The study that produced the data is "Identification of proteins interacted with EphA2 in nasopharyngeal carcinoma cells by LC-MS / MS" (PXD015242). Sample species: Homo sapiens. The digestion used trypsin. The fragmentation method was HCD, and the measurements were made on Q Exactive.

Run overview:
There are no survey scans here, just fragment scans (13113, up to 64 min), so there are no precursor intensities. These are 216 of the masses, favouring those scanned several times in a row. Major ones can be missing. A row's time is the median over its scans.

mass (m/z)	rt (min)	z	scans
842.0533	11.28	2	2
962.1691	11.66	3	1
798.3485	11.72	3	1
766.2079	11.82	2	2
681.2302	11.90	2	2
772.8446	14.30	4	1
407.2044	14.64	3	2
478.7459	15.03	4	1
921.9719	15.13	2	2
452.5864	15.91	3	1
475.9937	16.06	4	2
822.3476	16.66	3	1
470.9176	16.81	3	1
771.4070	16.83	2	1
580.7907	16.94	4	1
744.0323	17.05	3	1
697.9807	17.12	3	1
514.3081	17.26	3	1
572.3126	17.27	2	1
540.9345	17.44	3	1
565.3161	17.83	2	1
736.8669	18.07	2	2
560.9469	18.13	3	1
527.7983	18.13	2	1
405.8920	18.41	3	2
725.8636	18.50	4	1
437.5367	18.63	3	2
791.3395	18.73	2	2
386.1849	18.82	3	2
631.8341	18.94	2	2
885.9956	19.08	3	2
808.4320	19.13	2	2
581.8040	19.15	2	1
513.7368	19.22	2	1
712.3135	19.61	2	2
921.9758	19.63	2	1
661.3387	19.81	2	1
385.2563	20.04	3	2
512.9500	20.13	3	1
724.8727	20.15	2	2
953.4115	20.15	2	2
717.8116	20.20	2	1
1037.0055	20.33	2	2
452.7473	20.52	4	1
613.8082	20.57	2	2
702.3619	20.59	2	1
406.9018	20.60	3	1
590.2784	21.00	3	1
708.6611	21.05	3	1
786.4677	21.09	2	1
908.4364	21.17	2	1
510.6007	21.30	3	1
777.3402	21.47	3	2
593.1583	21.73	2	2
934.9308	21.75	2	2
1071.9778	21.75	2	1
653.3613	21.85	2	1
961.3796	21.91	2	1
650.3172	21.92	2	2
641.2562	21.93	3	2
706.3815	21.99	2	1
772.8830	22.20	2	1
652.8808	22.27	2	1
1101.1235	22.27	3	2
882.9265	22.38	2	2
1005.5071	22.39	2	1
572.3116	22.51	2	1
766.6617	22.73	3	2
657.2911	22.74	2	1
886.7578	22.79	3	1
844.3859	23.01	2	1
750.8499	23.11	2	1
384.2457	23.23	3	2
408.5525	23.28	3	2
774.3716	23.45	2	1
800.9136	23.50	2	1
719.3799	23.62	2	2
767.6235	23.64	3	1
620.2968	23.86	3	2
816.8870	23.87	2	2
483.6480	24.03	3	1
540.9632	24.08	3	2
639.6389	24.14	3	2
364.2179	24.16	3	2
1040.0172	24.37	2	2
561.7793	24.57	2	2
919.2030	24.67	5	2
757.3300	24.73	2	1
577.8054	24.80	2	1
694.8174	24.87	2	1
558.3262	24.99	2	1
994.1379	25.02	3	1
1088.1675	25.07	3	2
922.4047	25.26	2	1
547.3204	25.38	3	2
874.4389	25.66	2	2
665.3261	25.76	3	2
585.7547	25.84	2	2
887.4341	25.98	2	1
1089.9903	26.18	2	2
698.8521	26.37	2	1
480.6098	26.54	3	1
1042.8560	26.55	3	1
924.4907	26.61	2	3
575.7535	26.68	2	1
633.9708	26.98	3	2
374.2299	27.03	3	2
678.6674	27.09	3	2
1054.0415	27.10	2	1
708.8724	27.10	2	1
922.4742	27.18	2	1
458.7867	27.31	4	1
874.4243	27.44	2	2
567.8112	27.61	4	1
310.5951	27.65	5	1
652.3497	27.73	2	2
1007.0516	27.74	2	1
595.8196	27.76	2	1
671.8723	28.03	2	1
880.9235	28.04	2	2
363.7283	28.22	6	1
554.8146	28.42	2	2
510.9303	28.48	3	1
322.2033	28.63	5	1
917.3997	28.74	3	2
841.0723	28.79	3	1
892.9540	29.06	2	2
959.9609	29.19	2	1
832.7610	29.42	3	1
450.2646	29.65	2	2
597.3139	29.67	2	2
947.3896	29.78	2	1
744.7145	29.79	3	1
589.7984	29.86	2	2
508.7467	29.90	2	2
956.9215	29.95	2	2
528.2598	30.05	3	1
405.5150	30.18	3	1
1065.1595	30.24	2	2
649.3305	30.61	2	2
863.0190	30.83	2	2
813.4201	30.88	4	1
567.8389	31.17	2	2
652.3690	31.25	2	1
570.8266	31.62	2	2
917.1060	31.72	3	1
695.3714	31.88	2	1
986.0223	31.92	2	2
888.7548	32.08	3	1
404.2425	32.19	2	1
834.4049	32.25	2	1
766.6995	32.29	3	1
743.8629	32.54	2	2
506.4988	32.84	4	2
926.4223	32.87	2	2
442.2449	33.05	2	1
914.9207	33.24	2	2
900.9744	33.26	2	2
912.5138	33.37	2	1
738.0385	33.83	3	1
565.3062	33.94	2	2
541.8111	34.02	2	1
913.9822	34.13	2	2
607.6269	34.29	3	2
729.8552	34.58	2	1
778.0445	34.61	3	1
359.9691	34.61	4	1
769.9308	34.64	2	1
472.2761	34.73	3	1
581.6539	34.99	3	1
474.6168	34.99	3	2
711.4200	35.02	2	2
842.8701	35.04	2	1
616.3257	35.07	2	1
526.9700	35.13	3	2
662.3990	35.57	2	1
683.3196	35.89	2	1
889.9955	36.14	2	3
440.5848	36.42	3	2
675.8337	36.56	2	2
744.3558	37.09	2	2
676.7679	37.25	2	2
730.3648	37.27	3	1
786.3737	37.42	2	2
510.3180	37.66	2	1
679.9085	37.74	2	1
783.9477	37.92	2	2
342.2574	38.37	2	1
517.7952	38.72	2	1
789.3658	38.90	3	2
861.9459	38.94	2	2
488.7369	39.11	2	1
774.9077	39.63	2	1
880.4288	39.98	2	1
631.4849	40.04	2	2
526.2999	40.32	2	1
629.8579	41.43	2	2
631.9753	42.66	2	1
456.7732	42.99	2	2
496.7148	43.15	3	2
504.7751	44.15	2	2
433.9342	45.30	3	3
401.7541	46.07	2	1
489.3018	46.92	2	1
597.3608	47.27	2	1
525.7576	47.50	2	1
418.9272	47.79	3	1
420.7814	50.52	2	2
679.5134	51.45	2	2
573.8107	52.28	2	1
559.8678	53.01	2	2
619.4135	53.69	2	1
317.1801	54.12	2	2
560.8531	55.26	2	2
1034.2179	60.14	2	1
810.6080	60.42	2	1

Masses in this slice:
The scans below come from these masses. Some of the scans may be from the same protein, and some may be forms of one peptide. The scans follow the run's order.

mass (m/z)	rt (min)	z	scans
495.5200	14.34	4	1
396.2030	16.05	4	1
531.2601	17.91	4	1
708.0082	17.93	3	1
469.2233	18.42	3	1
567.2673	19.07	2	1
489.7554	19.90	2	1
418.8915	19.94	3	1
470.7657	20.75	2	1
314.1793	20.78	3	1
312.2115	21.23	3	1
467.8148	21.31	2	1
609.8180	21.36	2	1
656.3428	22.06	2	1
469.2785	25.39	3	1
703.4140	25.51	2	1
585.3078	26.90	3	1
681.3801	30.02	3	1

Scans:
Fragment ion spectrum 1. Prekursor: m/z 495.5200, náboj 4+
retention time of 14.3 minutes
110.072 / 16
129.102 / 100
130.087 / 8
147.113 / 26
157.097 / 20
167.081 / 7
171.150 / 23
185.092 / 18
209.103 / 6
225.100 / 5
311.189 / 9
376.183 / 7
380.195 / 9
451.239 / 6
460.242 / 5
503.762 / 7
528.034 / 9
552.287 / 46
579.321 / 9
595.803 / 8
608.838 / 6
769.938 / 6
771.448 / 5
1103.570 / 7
Peak identities: 110.07 is H immonium, 129.10 is y1-H2O, 130.09 is y1-NH3, 147.11 is y1, 157.10 is int. PS-CO, 167.08 is int. PS-H2O, 185.09 is int. PS, 209.10 is int. HA, 311.19 is b5^2, 376.18 is y3, 380.20 is int. IEH, 451.24 is y9-H2O^2, 460.24 is y9^2, 503.76 is y10^2, 552.29 is y11^2, 595.80 is y12^2, 771.45 is b7-H2O, 1103.57 is y11
Best match: IKIEHAPSPSSGGTLKNDK
Posterior probability: 90%
Other contenders: none found
Source protein: Cyclin-dependent kinase 13 (CDK13, Q14004)

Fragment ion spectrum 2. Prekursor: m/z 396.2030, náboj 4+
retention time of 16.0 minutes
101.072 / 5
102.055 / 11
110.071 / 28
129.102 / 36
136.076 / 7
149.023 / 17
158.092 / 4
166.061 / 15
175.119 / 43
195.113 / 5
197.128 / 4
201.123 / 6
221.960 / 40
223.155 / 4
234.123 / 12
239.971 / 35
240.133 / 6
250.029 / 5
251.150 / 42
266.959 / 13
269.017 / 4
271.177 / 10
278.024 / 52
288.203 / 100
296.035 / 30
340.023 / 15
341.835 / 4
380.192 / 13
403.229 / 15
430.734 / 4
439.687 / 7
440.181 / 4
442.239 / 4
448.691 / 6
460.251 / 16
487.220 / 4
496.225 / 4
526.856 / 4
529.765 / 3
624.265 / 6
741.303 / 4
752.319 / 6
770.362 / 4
Peak identities: 101.07 is Q immonium, 102.06 is E immonium, 110.07 is H immonium, 158.09 is y1-NH3, 175.12 is y1, 223.16 is a2, 251.15 is b2, 271.18 is y2-NH3, 288.20 is y2, 380.19 is b3, 403.23 is y3, 442.24 is y4-H2O, 460.25 is y4, 496.23 is b8-H2O^2, 624.27 is b5, 752.32 is b6
Best match: LHEEDQKEIGDLR
Posterior probability: 99%
Other contenders: none found
Source protein: Disks large homolog 5 (DLG5, Q8TDM6)

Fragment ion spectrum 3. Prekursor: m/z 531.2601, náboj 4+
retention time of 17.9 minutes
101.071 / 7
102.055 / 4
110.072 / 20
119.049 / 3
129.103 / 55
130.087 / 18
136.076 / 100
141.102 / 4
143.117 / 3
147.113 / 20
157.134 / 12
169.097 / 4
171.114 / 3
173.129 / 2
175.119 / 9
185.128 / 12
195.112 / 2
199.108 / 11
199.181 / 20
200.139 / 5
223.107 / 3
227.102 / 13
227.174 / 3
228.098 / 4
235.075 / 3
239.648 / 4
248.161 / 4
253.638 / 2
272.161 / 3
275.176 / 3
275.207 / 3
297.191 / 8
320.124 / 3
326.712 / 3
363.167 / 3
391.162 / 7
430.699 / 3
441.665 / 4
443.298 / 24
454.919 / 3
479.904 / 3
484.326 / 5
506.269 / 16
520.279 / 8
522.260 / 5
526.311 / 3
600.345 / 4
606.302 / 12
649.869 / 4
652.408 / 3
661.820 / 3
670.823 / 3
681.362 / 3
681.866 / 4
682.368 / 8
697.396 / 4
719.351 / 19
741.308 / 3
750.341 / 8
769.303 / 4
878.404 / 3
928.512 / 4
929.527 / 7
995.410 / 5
Peak identities: 102.06 is E immonium, 110.07 is H immonium, 129.10 is y1-H2O, 130.09 is y1-NH3, 136.08 is Y immonium, 141.10 is int. PA-CO, 147.11 is y1, 157.13 is a2, 169.10 is int. PA, 185.13 is b2, 199.11 is int. PE-CO, 200.14 is int. AK, 227.10 is int. PE, 272.16 is b3, 275.21 is y2, 297.19 is int. PAK, 443.30 is y4, 479.90 is y14^3, 520.28 is y10^2, 522.26 is b5, 606.30 is y12^2, 661.82 is y13-H2O^2, 670.82 is y13^2, 719.35 is y14^2
Best match: IASSYYPEGDGDSSHLPAKK
Posterior probability: 99%
Other contenders: none found
Source protein: Disks large homolog 5 (DLG5, Q8TDM6)

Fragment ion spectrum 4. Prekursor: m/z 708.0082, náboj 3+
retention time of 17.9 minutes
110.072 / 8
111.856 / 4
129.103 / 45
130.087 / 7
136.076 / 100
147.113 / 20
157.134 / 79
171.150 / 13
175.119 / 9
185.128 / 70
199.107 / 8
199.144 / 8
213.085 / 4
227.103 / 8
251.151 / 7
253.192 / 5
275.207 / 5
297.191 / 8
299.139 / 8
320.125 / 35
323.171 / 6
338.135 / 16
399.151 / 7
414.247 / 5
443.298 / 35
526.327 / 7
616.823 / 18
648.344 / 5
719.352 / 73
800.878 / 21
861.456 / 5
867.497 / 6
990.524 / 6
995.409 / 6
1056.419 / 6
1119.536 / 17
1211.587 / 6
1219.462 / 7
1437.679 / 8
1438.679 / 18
The same neutral mass as scan 3, in a different charge state and at about the same time. Recurring here: scan 3's b2, y1, y2, y4 and y14^2.
Peak identities: 110.07 is H immonium, 129.10 is y1-H2O, 130.09 is y1-NH3, 136.08 is Y immonium, 147.11 is y1, 157.13 is a2, 185.13 is b2, 199.11 is int. PE-CO, 227.10 is int. PE, 251.15 is int. HL, 275.21 is y2, 297.19 is int. PAK, 320.13 is int. SSY-H2O, 338.14 is int. SSY, 399.15 is int. PEGD, 443.30 is y4, 719.35 is y14^2, 800.88 is y15^2, 867.50 is y8, 1211.59 is y12, 1437.68 is y14
Best match: IASSYYPEGDGDSSHLPAKK
Posterior probability: 90%
Other contenders: none found
Source protein: Disks large homolog 5 (DLG5, Q8TDM6)

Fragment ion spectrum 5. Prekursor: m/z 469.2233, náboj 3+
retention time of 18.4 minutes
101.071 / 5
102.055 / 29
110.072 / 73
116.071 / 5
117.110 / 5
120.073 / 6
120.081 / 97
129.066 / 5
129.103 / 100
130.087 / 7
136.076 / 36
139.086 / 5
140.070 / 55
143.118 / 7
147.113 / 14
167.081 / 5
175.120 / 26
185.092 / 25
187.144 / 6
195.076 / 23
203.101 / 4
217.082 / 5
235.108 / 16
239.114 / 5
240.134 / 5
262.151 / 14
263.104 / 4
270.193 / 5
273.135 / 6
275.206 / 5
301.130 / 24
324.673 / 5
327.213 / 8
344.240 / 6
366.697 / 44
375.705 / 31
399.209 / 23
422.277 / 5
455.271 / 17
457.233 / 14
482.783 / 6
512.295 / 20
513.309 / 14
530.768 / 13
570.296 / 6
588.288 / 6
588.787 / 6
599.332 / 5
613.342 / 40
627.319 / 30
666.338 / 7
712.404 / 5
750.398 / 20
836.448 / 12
Peak identities: 102.06 is a1, 110.07 is H immonium, 120.08 is F immonium, 136.08 is Y immonium, 175.12 is y1, 203.10 is a2, 217.08 is int. TD, 235.11 is int. DF-CO, 239.11 is int. HT, 262.15 is y2, 263.10 is int. DF, 273.14 is int. YH-CO, 301.13 is int. YH, 366.70 is y6-H2O^2, 375.71 is y6^2, 399.21 is y3, 457.23 is y7^2, 512.30 is y4, 530.77 is y8^2, 588.29 is y9^2, 588.79 is y9^2 isotope, 613.34 is y5, 750.40 is y6
Best match: ETDFYHTLHSR
Posterior probability: 99%
Other contenders: none found
Source protein: Disks large homolog 5 (DLG5, Q8TDM6)

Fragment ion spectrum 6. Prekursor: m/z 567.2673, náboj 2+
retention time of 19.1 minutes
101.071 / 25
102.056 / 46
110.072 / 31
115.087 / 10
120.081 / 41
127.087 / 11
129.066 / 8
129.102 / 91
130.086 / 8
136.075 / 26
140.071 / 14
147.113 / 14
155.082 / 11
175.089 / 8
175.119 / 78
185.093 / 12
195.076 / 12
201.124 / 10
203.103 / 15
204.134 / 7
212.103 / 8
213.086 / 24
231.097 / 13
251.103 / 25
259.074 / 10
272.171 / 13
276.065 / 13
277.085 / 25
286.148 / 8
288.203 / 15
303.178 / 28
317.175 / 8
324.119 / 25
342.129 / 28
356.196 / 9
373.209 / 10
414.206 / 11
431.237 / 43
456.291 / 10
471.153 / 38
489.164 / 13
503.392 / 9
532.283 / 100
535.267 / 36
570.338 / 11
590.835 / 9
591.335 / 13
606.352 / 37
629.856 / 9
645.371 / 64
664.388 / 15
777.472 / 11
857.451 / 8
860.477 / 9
Peak identities: 101.07 is Q immonium, 102.06 is E immonium, 175.12 is y1, 185.09 is a2, 195.08 is b2-H2O, 203.10 is int. TE-CO, 213.09 is b2, 231.10 is int. TE, 259.07 is int. EM(ox)-H2O, 277.09 is int. EM(ox), 286.15 is y2-NH3, 303.18 is y2, 324.12 is b3-H2O, 342.13 is b3, 414.21 is y3-NH3, 431.24 is y3, 471.15 is b4-H2O, 489.16 is b4, 532.28 is y4, 535.27 is parent-CH4SO^2, 645.37 is y5, 857.45 is y7-CH4SO
Best match: (pyro)-QTEM(ox)LTQQR
Posterior probability: 99%
Other contenders: none found
Source protein: Disks large homolog 5 (DLG5, Q8TDM6)

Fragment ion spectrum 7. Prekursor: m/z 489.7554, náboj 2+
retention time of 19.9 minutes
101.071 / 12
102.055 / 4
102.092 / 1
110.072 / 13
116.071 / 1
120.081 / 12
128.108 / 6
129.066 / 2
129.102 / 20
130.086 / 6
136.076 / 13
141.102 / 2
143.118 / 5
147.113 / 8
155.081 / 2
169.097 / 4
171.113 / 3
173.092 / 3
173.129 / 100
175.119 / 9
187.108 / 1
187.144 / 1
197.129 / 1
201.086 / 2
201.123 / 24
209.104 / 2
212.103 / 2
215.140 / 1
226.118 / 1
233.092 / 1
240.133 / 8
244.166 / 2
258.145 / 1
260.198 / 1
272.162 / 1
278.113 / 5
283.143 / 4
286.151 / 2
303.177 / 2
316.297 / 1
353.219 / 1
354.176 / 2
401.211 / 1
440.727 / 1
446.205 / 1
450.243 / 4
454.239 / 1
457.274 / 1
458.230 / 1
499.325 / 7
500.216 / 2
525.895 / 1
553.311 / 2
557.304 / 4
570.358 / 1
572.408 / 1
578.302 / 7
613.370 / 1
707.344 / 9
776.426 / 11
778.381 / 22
Peak identities: 101.07 is Q immonium, 102.06 is E immonium, 120.08 is F immonium, 173.09 is int. AE-CO, 173.13 is a2, 175.12 is y1, 201.09 is int. AE, 201.12 is b2, 244.17 is a3, 272.16 is b3, 286.15 is y2-NH3, 303.18 is y2, 354.18 is y5^2, 450.24 is y3, 578.30 is y4, 707.34 is y5, 778.38 is y6
Best match: SLAEQFQR
Posterior probability: 99%
Other contenders: none found
Source protein: Ubiquitin carboxyl-terminal hydrolase 54 (USP54, Q70EL1)

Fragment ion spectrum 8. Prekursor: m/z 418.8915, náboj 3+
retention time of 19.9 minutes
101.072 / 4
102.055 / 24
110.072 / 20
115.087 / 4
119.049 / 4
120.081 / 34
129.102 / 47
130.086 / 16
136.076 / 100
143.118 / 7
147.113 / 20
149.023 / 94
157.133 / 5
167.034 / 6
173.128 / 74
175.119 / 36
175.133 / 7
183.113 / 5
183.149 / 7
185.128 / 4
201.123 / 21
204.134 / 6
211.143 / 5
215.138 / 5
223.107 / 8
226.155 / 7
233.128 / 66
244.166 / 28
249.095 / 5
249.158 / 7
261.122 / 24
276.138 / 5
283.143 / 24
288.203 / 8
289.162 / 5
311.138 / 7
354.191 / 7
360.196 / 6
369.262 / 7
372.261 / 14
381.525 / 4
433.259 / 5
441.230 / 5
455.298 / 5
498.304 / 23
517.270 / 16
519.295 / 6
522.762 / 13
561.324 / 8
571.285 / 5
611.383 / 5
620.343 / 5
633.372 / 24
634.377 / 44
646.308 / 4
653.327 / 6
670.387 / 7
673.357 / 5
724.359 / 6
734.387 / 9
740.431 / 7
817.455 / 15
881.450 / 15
Peak identities: 120.08 is F immonium, 129.10 is y1-H2O, 130.09 is y1-NH3, 136.08 is Y immonium, 147.11 is y1, 183.15 is a2, 211.14 is b2, 226.16 is y2-H2O, 244.17 is y2, 372.26 is y3, 441.23 is y7^2, 455.30 is y4-CH4SO, 519.30 is y4, 522.76 is y8^2, 571.29 is y9^2, 620.34 is y5, 670.39 is y6-CH4SO, 734.39 is y6, 817.46 is y7-CH4SO, 881.45 is y7
Best match: LPYFNTM(ox)KPK
Posterior probability: 99%
Other contenders: none found
Source protein: Cyclin-dependent kinase 13 (CDK13, Q14004) (or a close relative)

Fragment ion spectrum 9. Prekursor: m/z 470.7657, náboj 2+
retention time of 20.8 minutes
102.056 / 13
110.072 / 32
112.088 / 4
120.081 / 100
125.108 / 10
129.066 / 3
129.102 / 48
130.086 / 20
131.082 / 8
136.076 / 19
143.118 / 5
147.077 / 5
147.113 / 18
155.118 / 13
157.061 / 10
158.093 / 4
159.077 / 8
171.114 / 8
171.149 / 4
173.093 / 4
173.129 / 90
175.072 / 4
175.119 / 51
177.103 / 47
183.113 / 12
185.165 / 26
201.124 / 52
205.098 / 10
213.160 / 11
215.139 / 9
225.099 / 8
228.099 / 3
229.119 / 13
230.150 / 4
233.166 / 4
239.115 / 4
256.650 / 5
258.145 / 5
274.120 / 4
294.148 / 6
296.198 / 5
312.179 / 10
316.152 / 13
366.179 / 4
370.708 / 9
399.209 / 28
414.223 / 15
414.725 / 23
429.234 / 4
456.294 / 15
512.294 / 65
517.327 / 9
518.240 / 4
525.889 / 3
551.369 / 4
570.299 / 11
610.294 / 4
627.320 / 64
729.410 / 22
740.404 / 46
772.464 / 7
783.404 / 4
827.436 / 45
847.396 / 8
Peak identities: 110.07 is H immonium, 112.09 is R-NH3 immonium, 158.09 is y1-NH3, 173.13 is a2, 175.12 is y1, 183.11 is b2-H2O, 201.12 is b2, 225.10 is int. SH, 229.12 is int. LD, 256.65 is y4^2, 296.20 is b3-H2O, 312.18 is y2, 316.15 is int. SLD, 370.71 is y6^2, 399.21 is y3, 414.22 is y7^2, 429.23 is b4, 512.29 is y4, 610.29 is y5-NH3, 627.32 is y5, 740.40 is y6, 827.44 is y7
Best match: LSLDLSHR
Posterior probability: 99%
Other contenders: none found
Source protein: Disks large homolog 5 (DLG5, Q8TDM6)

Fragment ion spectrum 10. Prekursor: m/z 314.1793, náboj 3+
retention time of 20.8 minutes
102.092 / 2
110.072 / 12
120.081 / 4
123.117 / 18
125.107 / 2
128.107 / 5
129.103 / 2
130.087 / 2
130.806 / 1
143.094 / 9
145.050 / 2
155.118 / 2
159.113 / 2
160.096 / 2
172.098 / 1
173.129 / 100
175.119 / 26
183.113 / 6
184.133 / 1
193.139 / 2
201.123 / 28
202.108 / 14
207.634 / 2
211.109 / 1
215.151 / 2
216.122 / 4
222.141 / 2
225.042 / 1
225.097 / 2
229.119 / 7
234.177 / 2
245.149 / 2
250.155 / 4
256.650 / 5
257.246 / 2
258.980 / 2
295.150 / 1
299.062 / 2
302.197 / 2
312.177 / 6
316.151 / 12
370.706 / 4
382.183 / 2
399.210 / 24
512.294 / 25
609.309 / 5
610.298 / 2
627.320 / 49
The same neutral mass as scan 9, in a different charge state and at about the same time. Shared peaks include that scan's b2, y1, y2, y3, y4, y4^2, y5 and y6^2.
Peak identities: 110.07 is H immonium, 173.13 is a2, 175.12 is y1, 183.11 is b2-H2O, 201.12 is b2, 225.10 is int. SH, 229.12 is int. LD, 256.65 is y4^2, 295.15 is y2-NH3, 312.18 is y2, 316.15 is int. SLD, 370.71 is y6^2, 382.18 is y3-NH3, 399.21 is y3, 512.29 is y4, 609.31 is y5-H2O, 610.30 is y5-NH3, 627.32 is y5
Best match: LSLDLSHR
Posterior probability: 99%
Other contenders: none found
Source protein: Disks large homolog 5 (DLG5, Q8TDM6)

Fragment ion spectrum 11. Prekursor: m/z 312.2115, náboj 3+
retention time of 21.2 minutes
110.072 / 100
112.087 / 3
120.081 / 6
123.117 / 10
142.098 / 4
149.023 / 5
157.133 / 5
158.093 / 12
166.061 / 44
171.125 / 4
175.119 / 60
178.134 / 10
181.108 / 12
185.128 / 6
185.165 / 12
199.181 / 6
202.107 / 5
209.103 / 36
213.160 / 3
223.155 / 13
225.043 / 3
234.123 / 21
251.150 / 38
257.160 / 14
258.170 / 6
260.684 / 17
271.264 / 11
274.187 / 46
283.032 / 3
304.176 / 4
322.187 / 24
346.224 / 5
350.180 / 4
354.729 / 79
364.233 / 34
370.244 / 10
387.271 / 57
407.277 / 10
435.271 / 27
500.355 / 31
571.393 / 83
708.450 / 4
Peak identities: 110.07 is H immonium, 112.09 is R-NH3 immonium, 157.13 is int. AI-CO, 158.09 is y1-NH3, 175.12 is y1, 181.11 is int. HA-CO, 185.13 is int. AI, 185.17 is int. LV-CO, 199.18 is a2, 209.10 is int. HA, 213.16 is int. LV, 223.16 is int. IH-CO, 251.15 is int. IH, 257.16 is y2-NH3, 274.19 is y2, 322.19 is int. IHA, 346.22 is b3-H2O, 354.73 is y6^2, 364.23 is b3, 370.24 is y3-NH3, 387.27 is y3, 407.28 is a4, 435.27 is b4, 500.36 is y4, 571.39 is y5, 708.45 is y6
Best match: LIHAILVR
Posterior probability: 99%
Other contenders: none found
Source protein: Microtubule cross-linking factor 2 (MTCL2, O94964)

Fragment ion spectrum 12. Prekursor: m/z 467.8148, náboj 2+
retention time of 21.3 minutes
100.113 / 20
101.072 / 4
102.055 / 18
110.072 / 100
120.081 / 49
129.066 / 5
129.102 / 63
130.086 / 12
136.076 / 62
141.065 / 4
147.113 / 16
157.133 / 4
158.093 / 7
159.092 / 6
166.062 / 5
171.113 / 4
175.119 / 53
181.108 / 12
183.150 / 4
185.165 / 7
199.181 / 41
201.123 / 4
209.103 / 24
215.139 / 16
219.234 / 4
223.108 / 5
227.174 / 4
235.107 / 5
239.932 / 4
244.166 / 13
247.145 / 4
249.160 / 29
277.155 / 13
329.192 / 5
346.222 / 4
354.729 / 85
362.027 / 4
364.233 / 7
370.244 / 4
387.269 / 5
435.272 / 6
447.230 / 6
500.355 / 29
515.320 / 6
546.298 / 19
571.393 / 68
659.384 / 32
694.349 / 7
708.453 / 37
Same neutral mass as scan 11, in a different charge state and at about the same time. Recurring here: scan 11's b3, b4, y1, y3, y4, y5, y6 and y6^2.
Peak identities: 110.07 is H immonium, 158.09 is y1-NH3, 175.12 is y1, 181.11 is int. HA-CO, 199.18 is a2, 209.10 is int. HA, 227.17 is b2, 346.22 is b3-H2O, 354.73 is y6^2, 364.23 is b3, 370.24 is y3-NH3, 387.27 is y3, 435.27 is b4, 500.36 is y4, 571.39 is y5, 708.45 is y6
Best match: LIHAILVR
Posterior probability: 99%
Other contenders: none found
Source protein: Microtubule cross-linking factor 2 (MTCL2, O94964)

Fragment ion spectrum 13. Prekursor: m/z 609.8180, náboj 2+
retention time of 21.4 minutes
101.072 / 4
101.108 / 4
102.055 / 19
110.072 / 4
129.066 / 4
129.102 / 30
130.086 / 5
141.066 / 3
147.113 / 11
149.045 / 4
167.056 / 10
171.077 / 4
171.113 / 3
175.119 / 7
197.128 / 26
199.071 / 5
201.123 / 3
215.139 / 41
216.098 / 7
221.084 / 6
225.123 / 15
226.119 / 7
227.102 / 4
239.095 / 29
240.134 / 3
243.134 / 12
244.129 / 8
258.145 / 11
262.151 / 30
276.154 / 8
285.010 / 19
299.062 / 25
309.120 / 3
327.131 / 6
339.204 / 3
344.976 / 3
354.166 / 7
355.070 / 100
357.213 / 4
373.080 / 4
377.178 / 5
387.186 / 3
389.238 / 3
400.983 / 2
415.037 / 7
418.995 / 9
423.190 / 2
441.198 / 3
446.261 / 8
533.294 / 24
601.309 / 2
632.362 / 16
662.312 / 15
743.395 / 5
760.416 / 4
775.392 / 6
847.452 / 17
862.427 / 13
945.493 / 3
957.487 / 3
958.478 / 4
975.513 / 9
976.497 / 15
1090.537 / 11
Peak identities: 101.11 is a1, 175.12 is y1, 226.12 is b2-H2O, 227.10 is b2-NH3, 244.13 is b2, 262.15 is y2, 339.20 is b3-H2O, 357.21 is b3, 377.18 is y3, 601.31 is parent-NH3^2, 662.31 is y6, 775.39 is y7, 862.43 is y8, 957.49 is b9, 958.48 is y9-NH3, 975.51 is y9, 1090.54 is y10
Best match: KDLSLGLDDSR
Posterior probability: 90%
Other contenders: none found
Source protein: Cyclin-dependent kinase 13 (CDK13, Q14004)
Probably co-isolated: ELESQVSGLEK [z=2] - 147.11 is y1, 243.13 is b2, 276.15 is y2, 389.24 is y3, 446.26 is y4, 533.29 is y5, 632.36 is y6, 760.42 is y7, 847.45 is y8, 976.50 is y9

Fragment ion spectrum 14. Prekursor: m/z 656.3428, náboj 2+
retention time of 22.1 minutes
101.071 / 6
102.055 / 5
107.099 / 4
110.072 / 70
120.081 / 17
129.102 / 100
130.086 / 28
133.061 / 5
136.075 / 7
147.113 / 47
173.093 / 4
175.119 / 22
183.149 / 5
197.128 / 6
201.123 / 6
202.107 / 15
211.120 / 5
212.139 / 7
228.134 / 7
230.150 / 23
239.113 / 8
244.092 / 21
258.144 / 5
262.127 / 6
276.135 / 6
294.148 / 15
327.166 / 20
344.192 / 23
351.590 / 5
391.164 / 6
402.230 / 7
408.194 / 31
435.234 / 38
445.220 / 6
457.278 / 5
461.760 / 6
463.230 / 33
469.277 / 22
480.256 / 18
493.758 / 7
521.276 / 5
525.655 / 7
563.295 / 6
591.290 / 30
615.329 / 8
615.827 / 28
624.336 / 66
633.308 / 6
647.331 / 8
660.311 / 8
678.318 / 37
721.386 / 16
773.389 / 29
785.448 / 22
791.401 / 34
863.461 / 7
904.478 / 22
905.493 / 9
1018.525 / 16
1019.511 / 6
Peak identities: 101.07 is Q immonium, 110.07 is H immonium, 129.10 is y1-H2O, 130.09 is y1-NH3, 147.11 is y1, 197.13 is a2, 201.12 is int. SI, 211.12 is int. TH-CO, 228.13 is int. IN, 230.15 is y2-CH4SO, 239.11 is int. TH, 276.14 is y2-H2O, 294.15 is y2, 344.19 is y3-CH4SO, 391.16 is y3-NH3, 408.19 is y3, 435.23 is a4, 445.22 is b4-H2O, 457.28 is y4-CH4SO, 461.76 is y8-CH4SO^2, 463.23 is b4, 480.26 is int. LTHQ, 493.76 is y8^2, 521.28 is y4, 563.30 is a5, 591.29 is b5, 624.34 is parent-CH4SO^2, 647.33 is parent-H2O^2, 660.31 is b6-H2O, 678.32 is b6, 721.39 is y6, 773.39 is b7-H2O, 785.45 is y7-CH4SO, 791.40 is b7, 904.48 is b8, 1018.53 is b9
Best match: (pyro)-QLTHQSIINM(ox)K
Posterior probability: 99%
Other contenders: none found
Source protein: Cyclin-dependent kinase 13 (CDK13, Q14004)

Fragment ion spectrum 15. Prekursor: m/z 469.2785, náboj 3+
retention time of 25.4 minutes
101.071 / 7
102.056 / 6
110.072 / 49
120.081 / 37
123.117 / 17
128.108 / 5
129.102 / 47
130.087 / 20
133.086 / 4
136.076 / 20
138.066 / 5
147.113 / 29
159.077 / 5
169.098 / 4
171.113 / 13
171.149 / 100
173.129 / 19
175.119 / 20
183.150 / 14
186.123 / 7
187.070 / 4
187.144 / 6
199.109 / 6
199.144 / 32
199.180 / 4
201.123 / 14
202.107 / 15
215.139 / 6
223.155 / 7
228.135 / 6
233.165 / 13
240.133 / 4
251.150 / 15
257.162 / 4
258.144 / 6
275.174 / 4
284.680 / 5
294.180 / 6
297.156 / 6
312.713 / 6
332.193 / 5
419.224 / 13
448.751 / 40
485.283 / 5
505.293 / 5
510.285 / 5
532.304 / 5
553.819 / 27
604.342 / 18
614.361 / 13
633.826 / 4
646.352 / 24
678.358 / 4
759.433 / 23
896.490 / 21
Peak identities: 101.07 is Q immonium, 110.07 is H immonium, 129.10 is y1-H2O, 130.09 is y1-NH3, 147.11 is y1, 171.11 is int. TP-CO, 171.15 is a2, 173.13 is int. VT-CO, 199.11 is int. TP, 199.14 is b2, 201.12 is int. VT, 223.16 is int. LH-CO, 228.14 is int. IN, 251.15 is int. LH, 257.16 is y2-H2O, 258.14 is y2-NH3, 275.17 is y2, 332.19 is y3, 419.22 is y4, 448.75 is y8^2, 505.29 is y9^2, 532.30 is y5, 553.82 is y10^2, 604.34 is y11^2, 646.35 is y6, 759.43 is y7, 896.49 is y8
Best match: VVTPLHINLSGQK
Posterior probability: 99%
Other contenders: none found
Source protein: Disks large homolog 5 (DLG5, Q8TDM6)

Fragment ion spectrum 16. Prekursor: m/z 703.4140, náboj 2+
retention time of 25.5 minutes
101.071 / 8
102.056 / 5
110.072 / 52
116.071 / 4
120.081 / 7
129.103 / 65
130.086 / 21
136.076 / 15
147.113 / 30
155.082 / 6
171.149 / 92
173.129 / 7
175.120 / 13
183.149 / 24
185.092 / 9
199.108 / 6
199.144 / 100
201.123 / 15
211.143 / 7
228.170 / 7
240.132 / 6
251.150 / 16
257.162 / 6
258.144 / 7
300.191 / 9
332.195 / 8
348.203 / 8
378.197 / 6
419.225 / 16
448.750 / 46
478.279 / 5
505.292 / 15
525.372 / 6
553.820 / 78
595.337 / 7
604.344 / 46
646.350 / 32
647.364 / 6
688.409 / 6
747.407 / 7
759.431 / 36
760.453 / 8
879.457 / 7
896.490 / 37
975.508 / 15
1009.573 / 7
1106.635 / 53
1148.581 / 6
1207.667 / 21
The same neutral mass as scan 15, at another charge and at about the same time. Recurring here: that scan's y4, y6, y7, y8, y8^2, y9^2, y10^2 and y11^2.
Peak identities: 101.07 is Q immonium, 110.07 is H immonium, 129.10 is y1-H2O, 130.09 is y1-NH3, 147.11 is y1, 171.15 is a2, 173.13 is int. VT-CO, 183.15 is int. PL-CO, 199.11 is int. TP, 199.14 is b2, 201.12 is int. VT, 211.14 is int. PL, 251.15 is int. LH, 257.16 is y2-H2O, 258.14 is y2-NH3, 300.19 is b3, 332.20 is y3, 348.20 is int. PLH, 419.23 is y4, 448.75 is y8^2, 478.28 is int. LHIN, 505.29 is y9^2, 553.82 is y10^2, 595.34 is y11-H2O^2, 604.34 is y11^2, 646.35 is y6, 688.41 is int. PLHINL, 759.43 is y7, 879.46 is y8-NH3, 896.49 is y8, 1009.57 is y9, 1106.64 is y10, 1207.67 is y11
Best match: VVTPLHINLSGQK
Posterior probability: 99%
Other contenders: none found
Source protein: Disks large homolog 5 (DLG5, Q8TDM6)

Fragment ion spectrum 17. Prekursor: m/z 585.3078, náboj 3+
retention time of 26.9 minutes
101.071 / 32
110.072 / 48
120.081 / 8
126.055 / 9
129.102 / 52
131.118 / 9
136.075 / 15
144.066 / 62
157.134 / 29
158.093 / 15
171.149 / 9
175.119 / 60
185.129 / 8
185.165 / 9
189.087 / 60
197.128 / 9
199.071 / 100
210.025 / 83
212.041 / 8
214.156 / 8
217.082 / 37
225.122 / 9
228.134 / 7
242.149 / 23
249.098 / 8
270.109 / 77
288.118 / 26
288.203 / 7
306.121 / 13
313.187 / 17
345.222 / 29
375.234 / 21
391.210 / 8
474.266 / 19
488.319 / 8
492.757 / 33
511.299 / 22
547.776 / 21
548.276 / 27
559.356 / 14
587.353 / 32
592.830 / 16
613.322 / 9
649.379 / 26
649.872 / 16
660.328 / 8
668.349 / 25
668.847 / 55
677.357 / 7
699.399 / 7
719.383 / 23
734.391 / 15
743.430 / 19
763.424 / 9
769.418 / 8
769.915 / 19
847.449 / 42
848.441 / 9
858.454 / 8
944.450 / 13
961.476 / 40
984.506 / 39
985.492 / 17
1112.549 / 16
Peak identities: 101.07 is Q immonium, 110.07 is H immonium, 157.13 is int. AI-CO, 158.09 is y1-NH3, 175.12 is y1, 185.13 is int. AI, 189.09 is a2, 199.07 is b2-H2O, 214.16 is int. IQ-CO, 217.08 is b2, 242.15 is int. IQ, 270.11 is b3-H2O, 288.12 is b3, 288.20 is y2, 313.19 is int. AIQ, 375.23 is y3, 488.32 is y4, 492.76 is y8^2, 547.78 is y9-H2O^2, 548.28 is y9-NH3^2, 559.36 is y5, 613.32 is y10^2, 668.35 is y11-H2O^2, 668.85 is y11-NH3^2, 677.36 is y11^2, 719.38 is y6, 769.42 is y13^2, 847.45 is y7, 984.51 is y8
Best match: DTAIQLQHQC(cam)ALSLR
Posterior probability: 99%
Other contenders: none found
Source protein: Disks large homolog 5 (DLG5, Q8TDM6)

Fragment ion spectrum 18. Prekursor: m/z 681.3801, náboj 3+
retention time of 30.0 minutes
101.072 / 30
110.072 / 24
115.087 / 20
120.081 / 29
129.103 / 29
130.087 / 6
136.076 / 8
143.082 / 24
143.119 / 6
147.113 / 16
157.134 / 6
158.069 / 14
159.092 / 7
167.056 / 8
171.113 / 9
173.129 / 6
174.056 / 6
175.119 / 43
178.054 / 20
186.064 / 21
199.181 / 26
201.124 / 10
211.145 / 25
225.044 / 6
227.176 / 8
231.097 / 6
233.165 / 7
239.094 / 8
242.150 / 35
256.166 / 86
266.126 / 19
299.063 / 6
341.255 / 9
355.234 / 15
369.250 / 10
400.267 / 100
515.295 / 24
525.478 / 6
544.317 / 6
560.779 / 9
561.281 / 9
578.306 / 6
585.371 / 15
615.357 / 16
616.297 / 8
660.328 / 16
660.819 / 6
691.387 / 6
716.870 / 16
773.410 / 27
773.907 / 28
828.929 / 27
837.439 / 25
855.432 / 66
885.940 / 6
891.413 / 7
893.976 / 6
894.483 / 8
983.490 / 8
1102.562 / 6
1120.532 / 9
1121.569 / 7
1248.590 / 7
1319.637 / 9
Peak identities: 101.07 is Q immonium, 110.07 is H immonium, 115.09 is a2, 143.08 is b2, 175.12 is y1, 199.18 is int. LL-CO, 227.18 is int. LL, 242.15 is int. LQ, 256.17 is b3, 266.13 is int. QH, 341.26 is a4, 355.23 is int. LLQ, 369.25 is b4, 400.27 is y3, 515.30 is y4, 560.78 is y9^2, 561.28 is y9^2 isotope, 616.30 is y10-NH3^2, 660.33 is y11^2, 716.87 is y12^2, 773.41 is y13^2, 773.91 is y13^2 isotope, 828.93 is y14-NH3^2, 837.44 is y14^2, 855.43 is y7, 893.98 is y15^2, 894.48 is y15^2 isotope, 983.49 is y8, 1319.64 is y11
Best match: AALLQLLAQHQPQDDPKR
Posterior probability: 99%
Other contenders: none found
Source protein: Cyclin-dependent kinase 13 (CDK13, Q14004)

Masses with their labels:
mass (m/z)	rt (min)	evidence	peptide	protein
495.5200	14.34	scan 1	IKIEHAPSPSSGGTLKNDK	CDK13
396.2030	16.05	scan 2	LHEEDQKEIGDLR	DLG5
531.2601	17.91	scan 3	IASSYYPEGDGDSSHLPAKK	DLG5
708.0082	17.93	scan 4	IASSYYPEGDGDSSHLPAKK	DLG5
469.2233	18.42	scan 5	ETDFYHTLHSR	DLG5
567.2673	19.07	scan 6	(pyro)-QTEM(ox)LTQQR	DLG5
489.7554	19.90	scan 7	SLAEQFQR	USP54
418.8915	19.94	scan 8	LPYFNTM(ox)KPK	CDK13 (or a close relative)
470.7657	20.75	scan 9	LSLDLSHR	DLG5
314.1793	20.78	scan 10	LSLDLSHR	DLG5
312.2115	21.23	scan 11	LIHAILVR	MTCL2
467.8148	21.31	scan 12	LIHAILVR	MTCL2
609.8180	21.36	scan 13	KDLSLGLDDSR	CDK13
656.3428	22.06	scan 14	(pyro)-QLTHQSIINM(ox)K	CDK13
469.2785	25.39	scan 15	VVTPLHINLSGQK	DLG5
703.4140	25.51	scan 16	VVTPLHINLSGQK	DLG5
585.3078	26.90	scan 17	DTAIQLQHQC(cam)ALSLR	DLG5
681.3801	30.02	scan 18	AALLQLLAQHQPQDDPKR	CDK13

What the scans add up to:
- Scans 1, 8, 13, 14 and 18: 5 peptides of Cyclin-dependent kinase 13 (CDK13, Q14004). These scans cover residues 518-536, 758-768, 944-953, 1045-1055 and 1300-1317 of its 1512 residues. 1 of the peptides could also come from a close relative.
- Scans 2, 3, 4, 5, 6, 9, 10, 15, 16 and 17: 7 peptides of Disks large homolog 5 (DLG5, Q8TDM6). These scans cover residues 222-232, 271-283, 351-374, 716-728, 1073-1092 and 1231-1238 of its 1919 residues.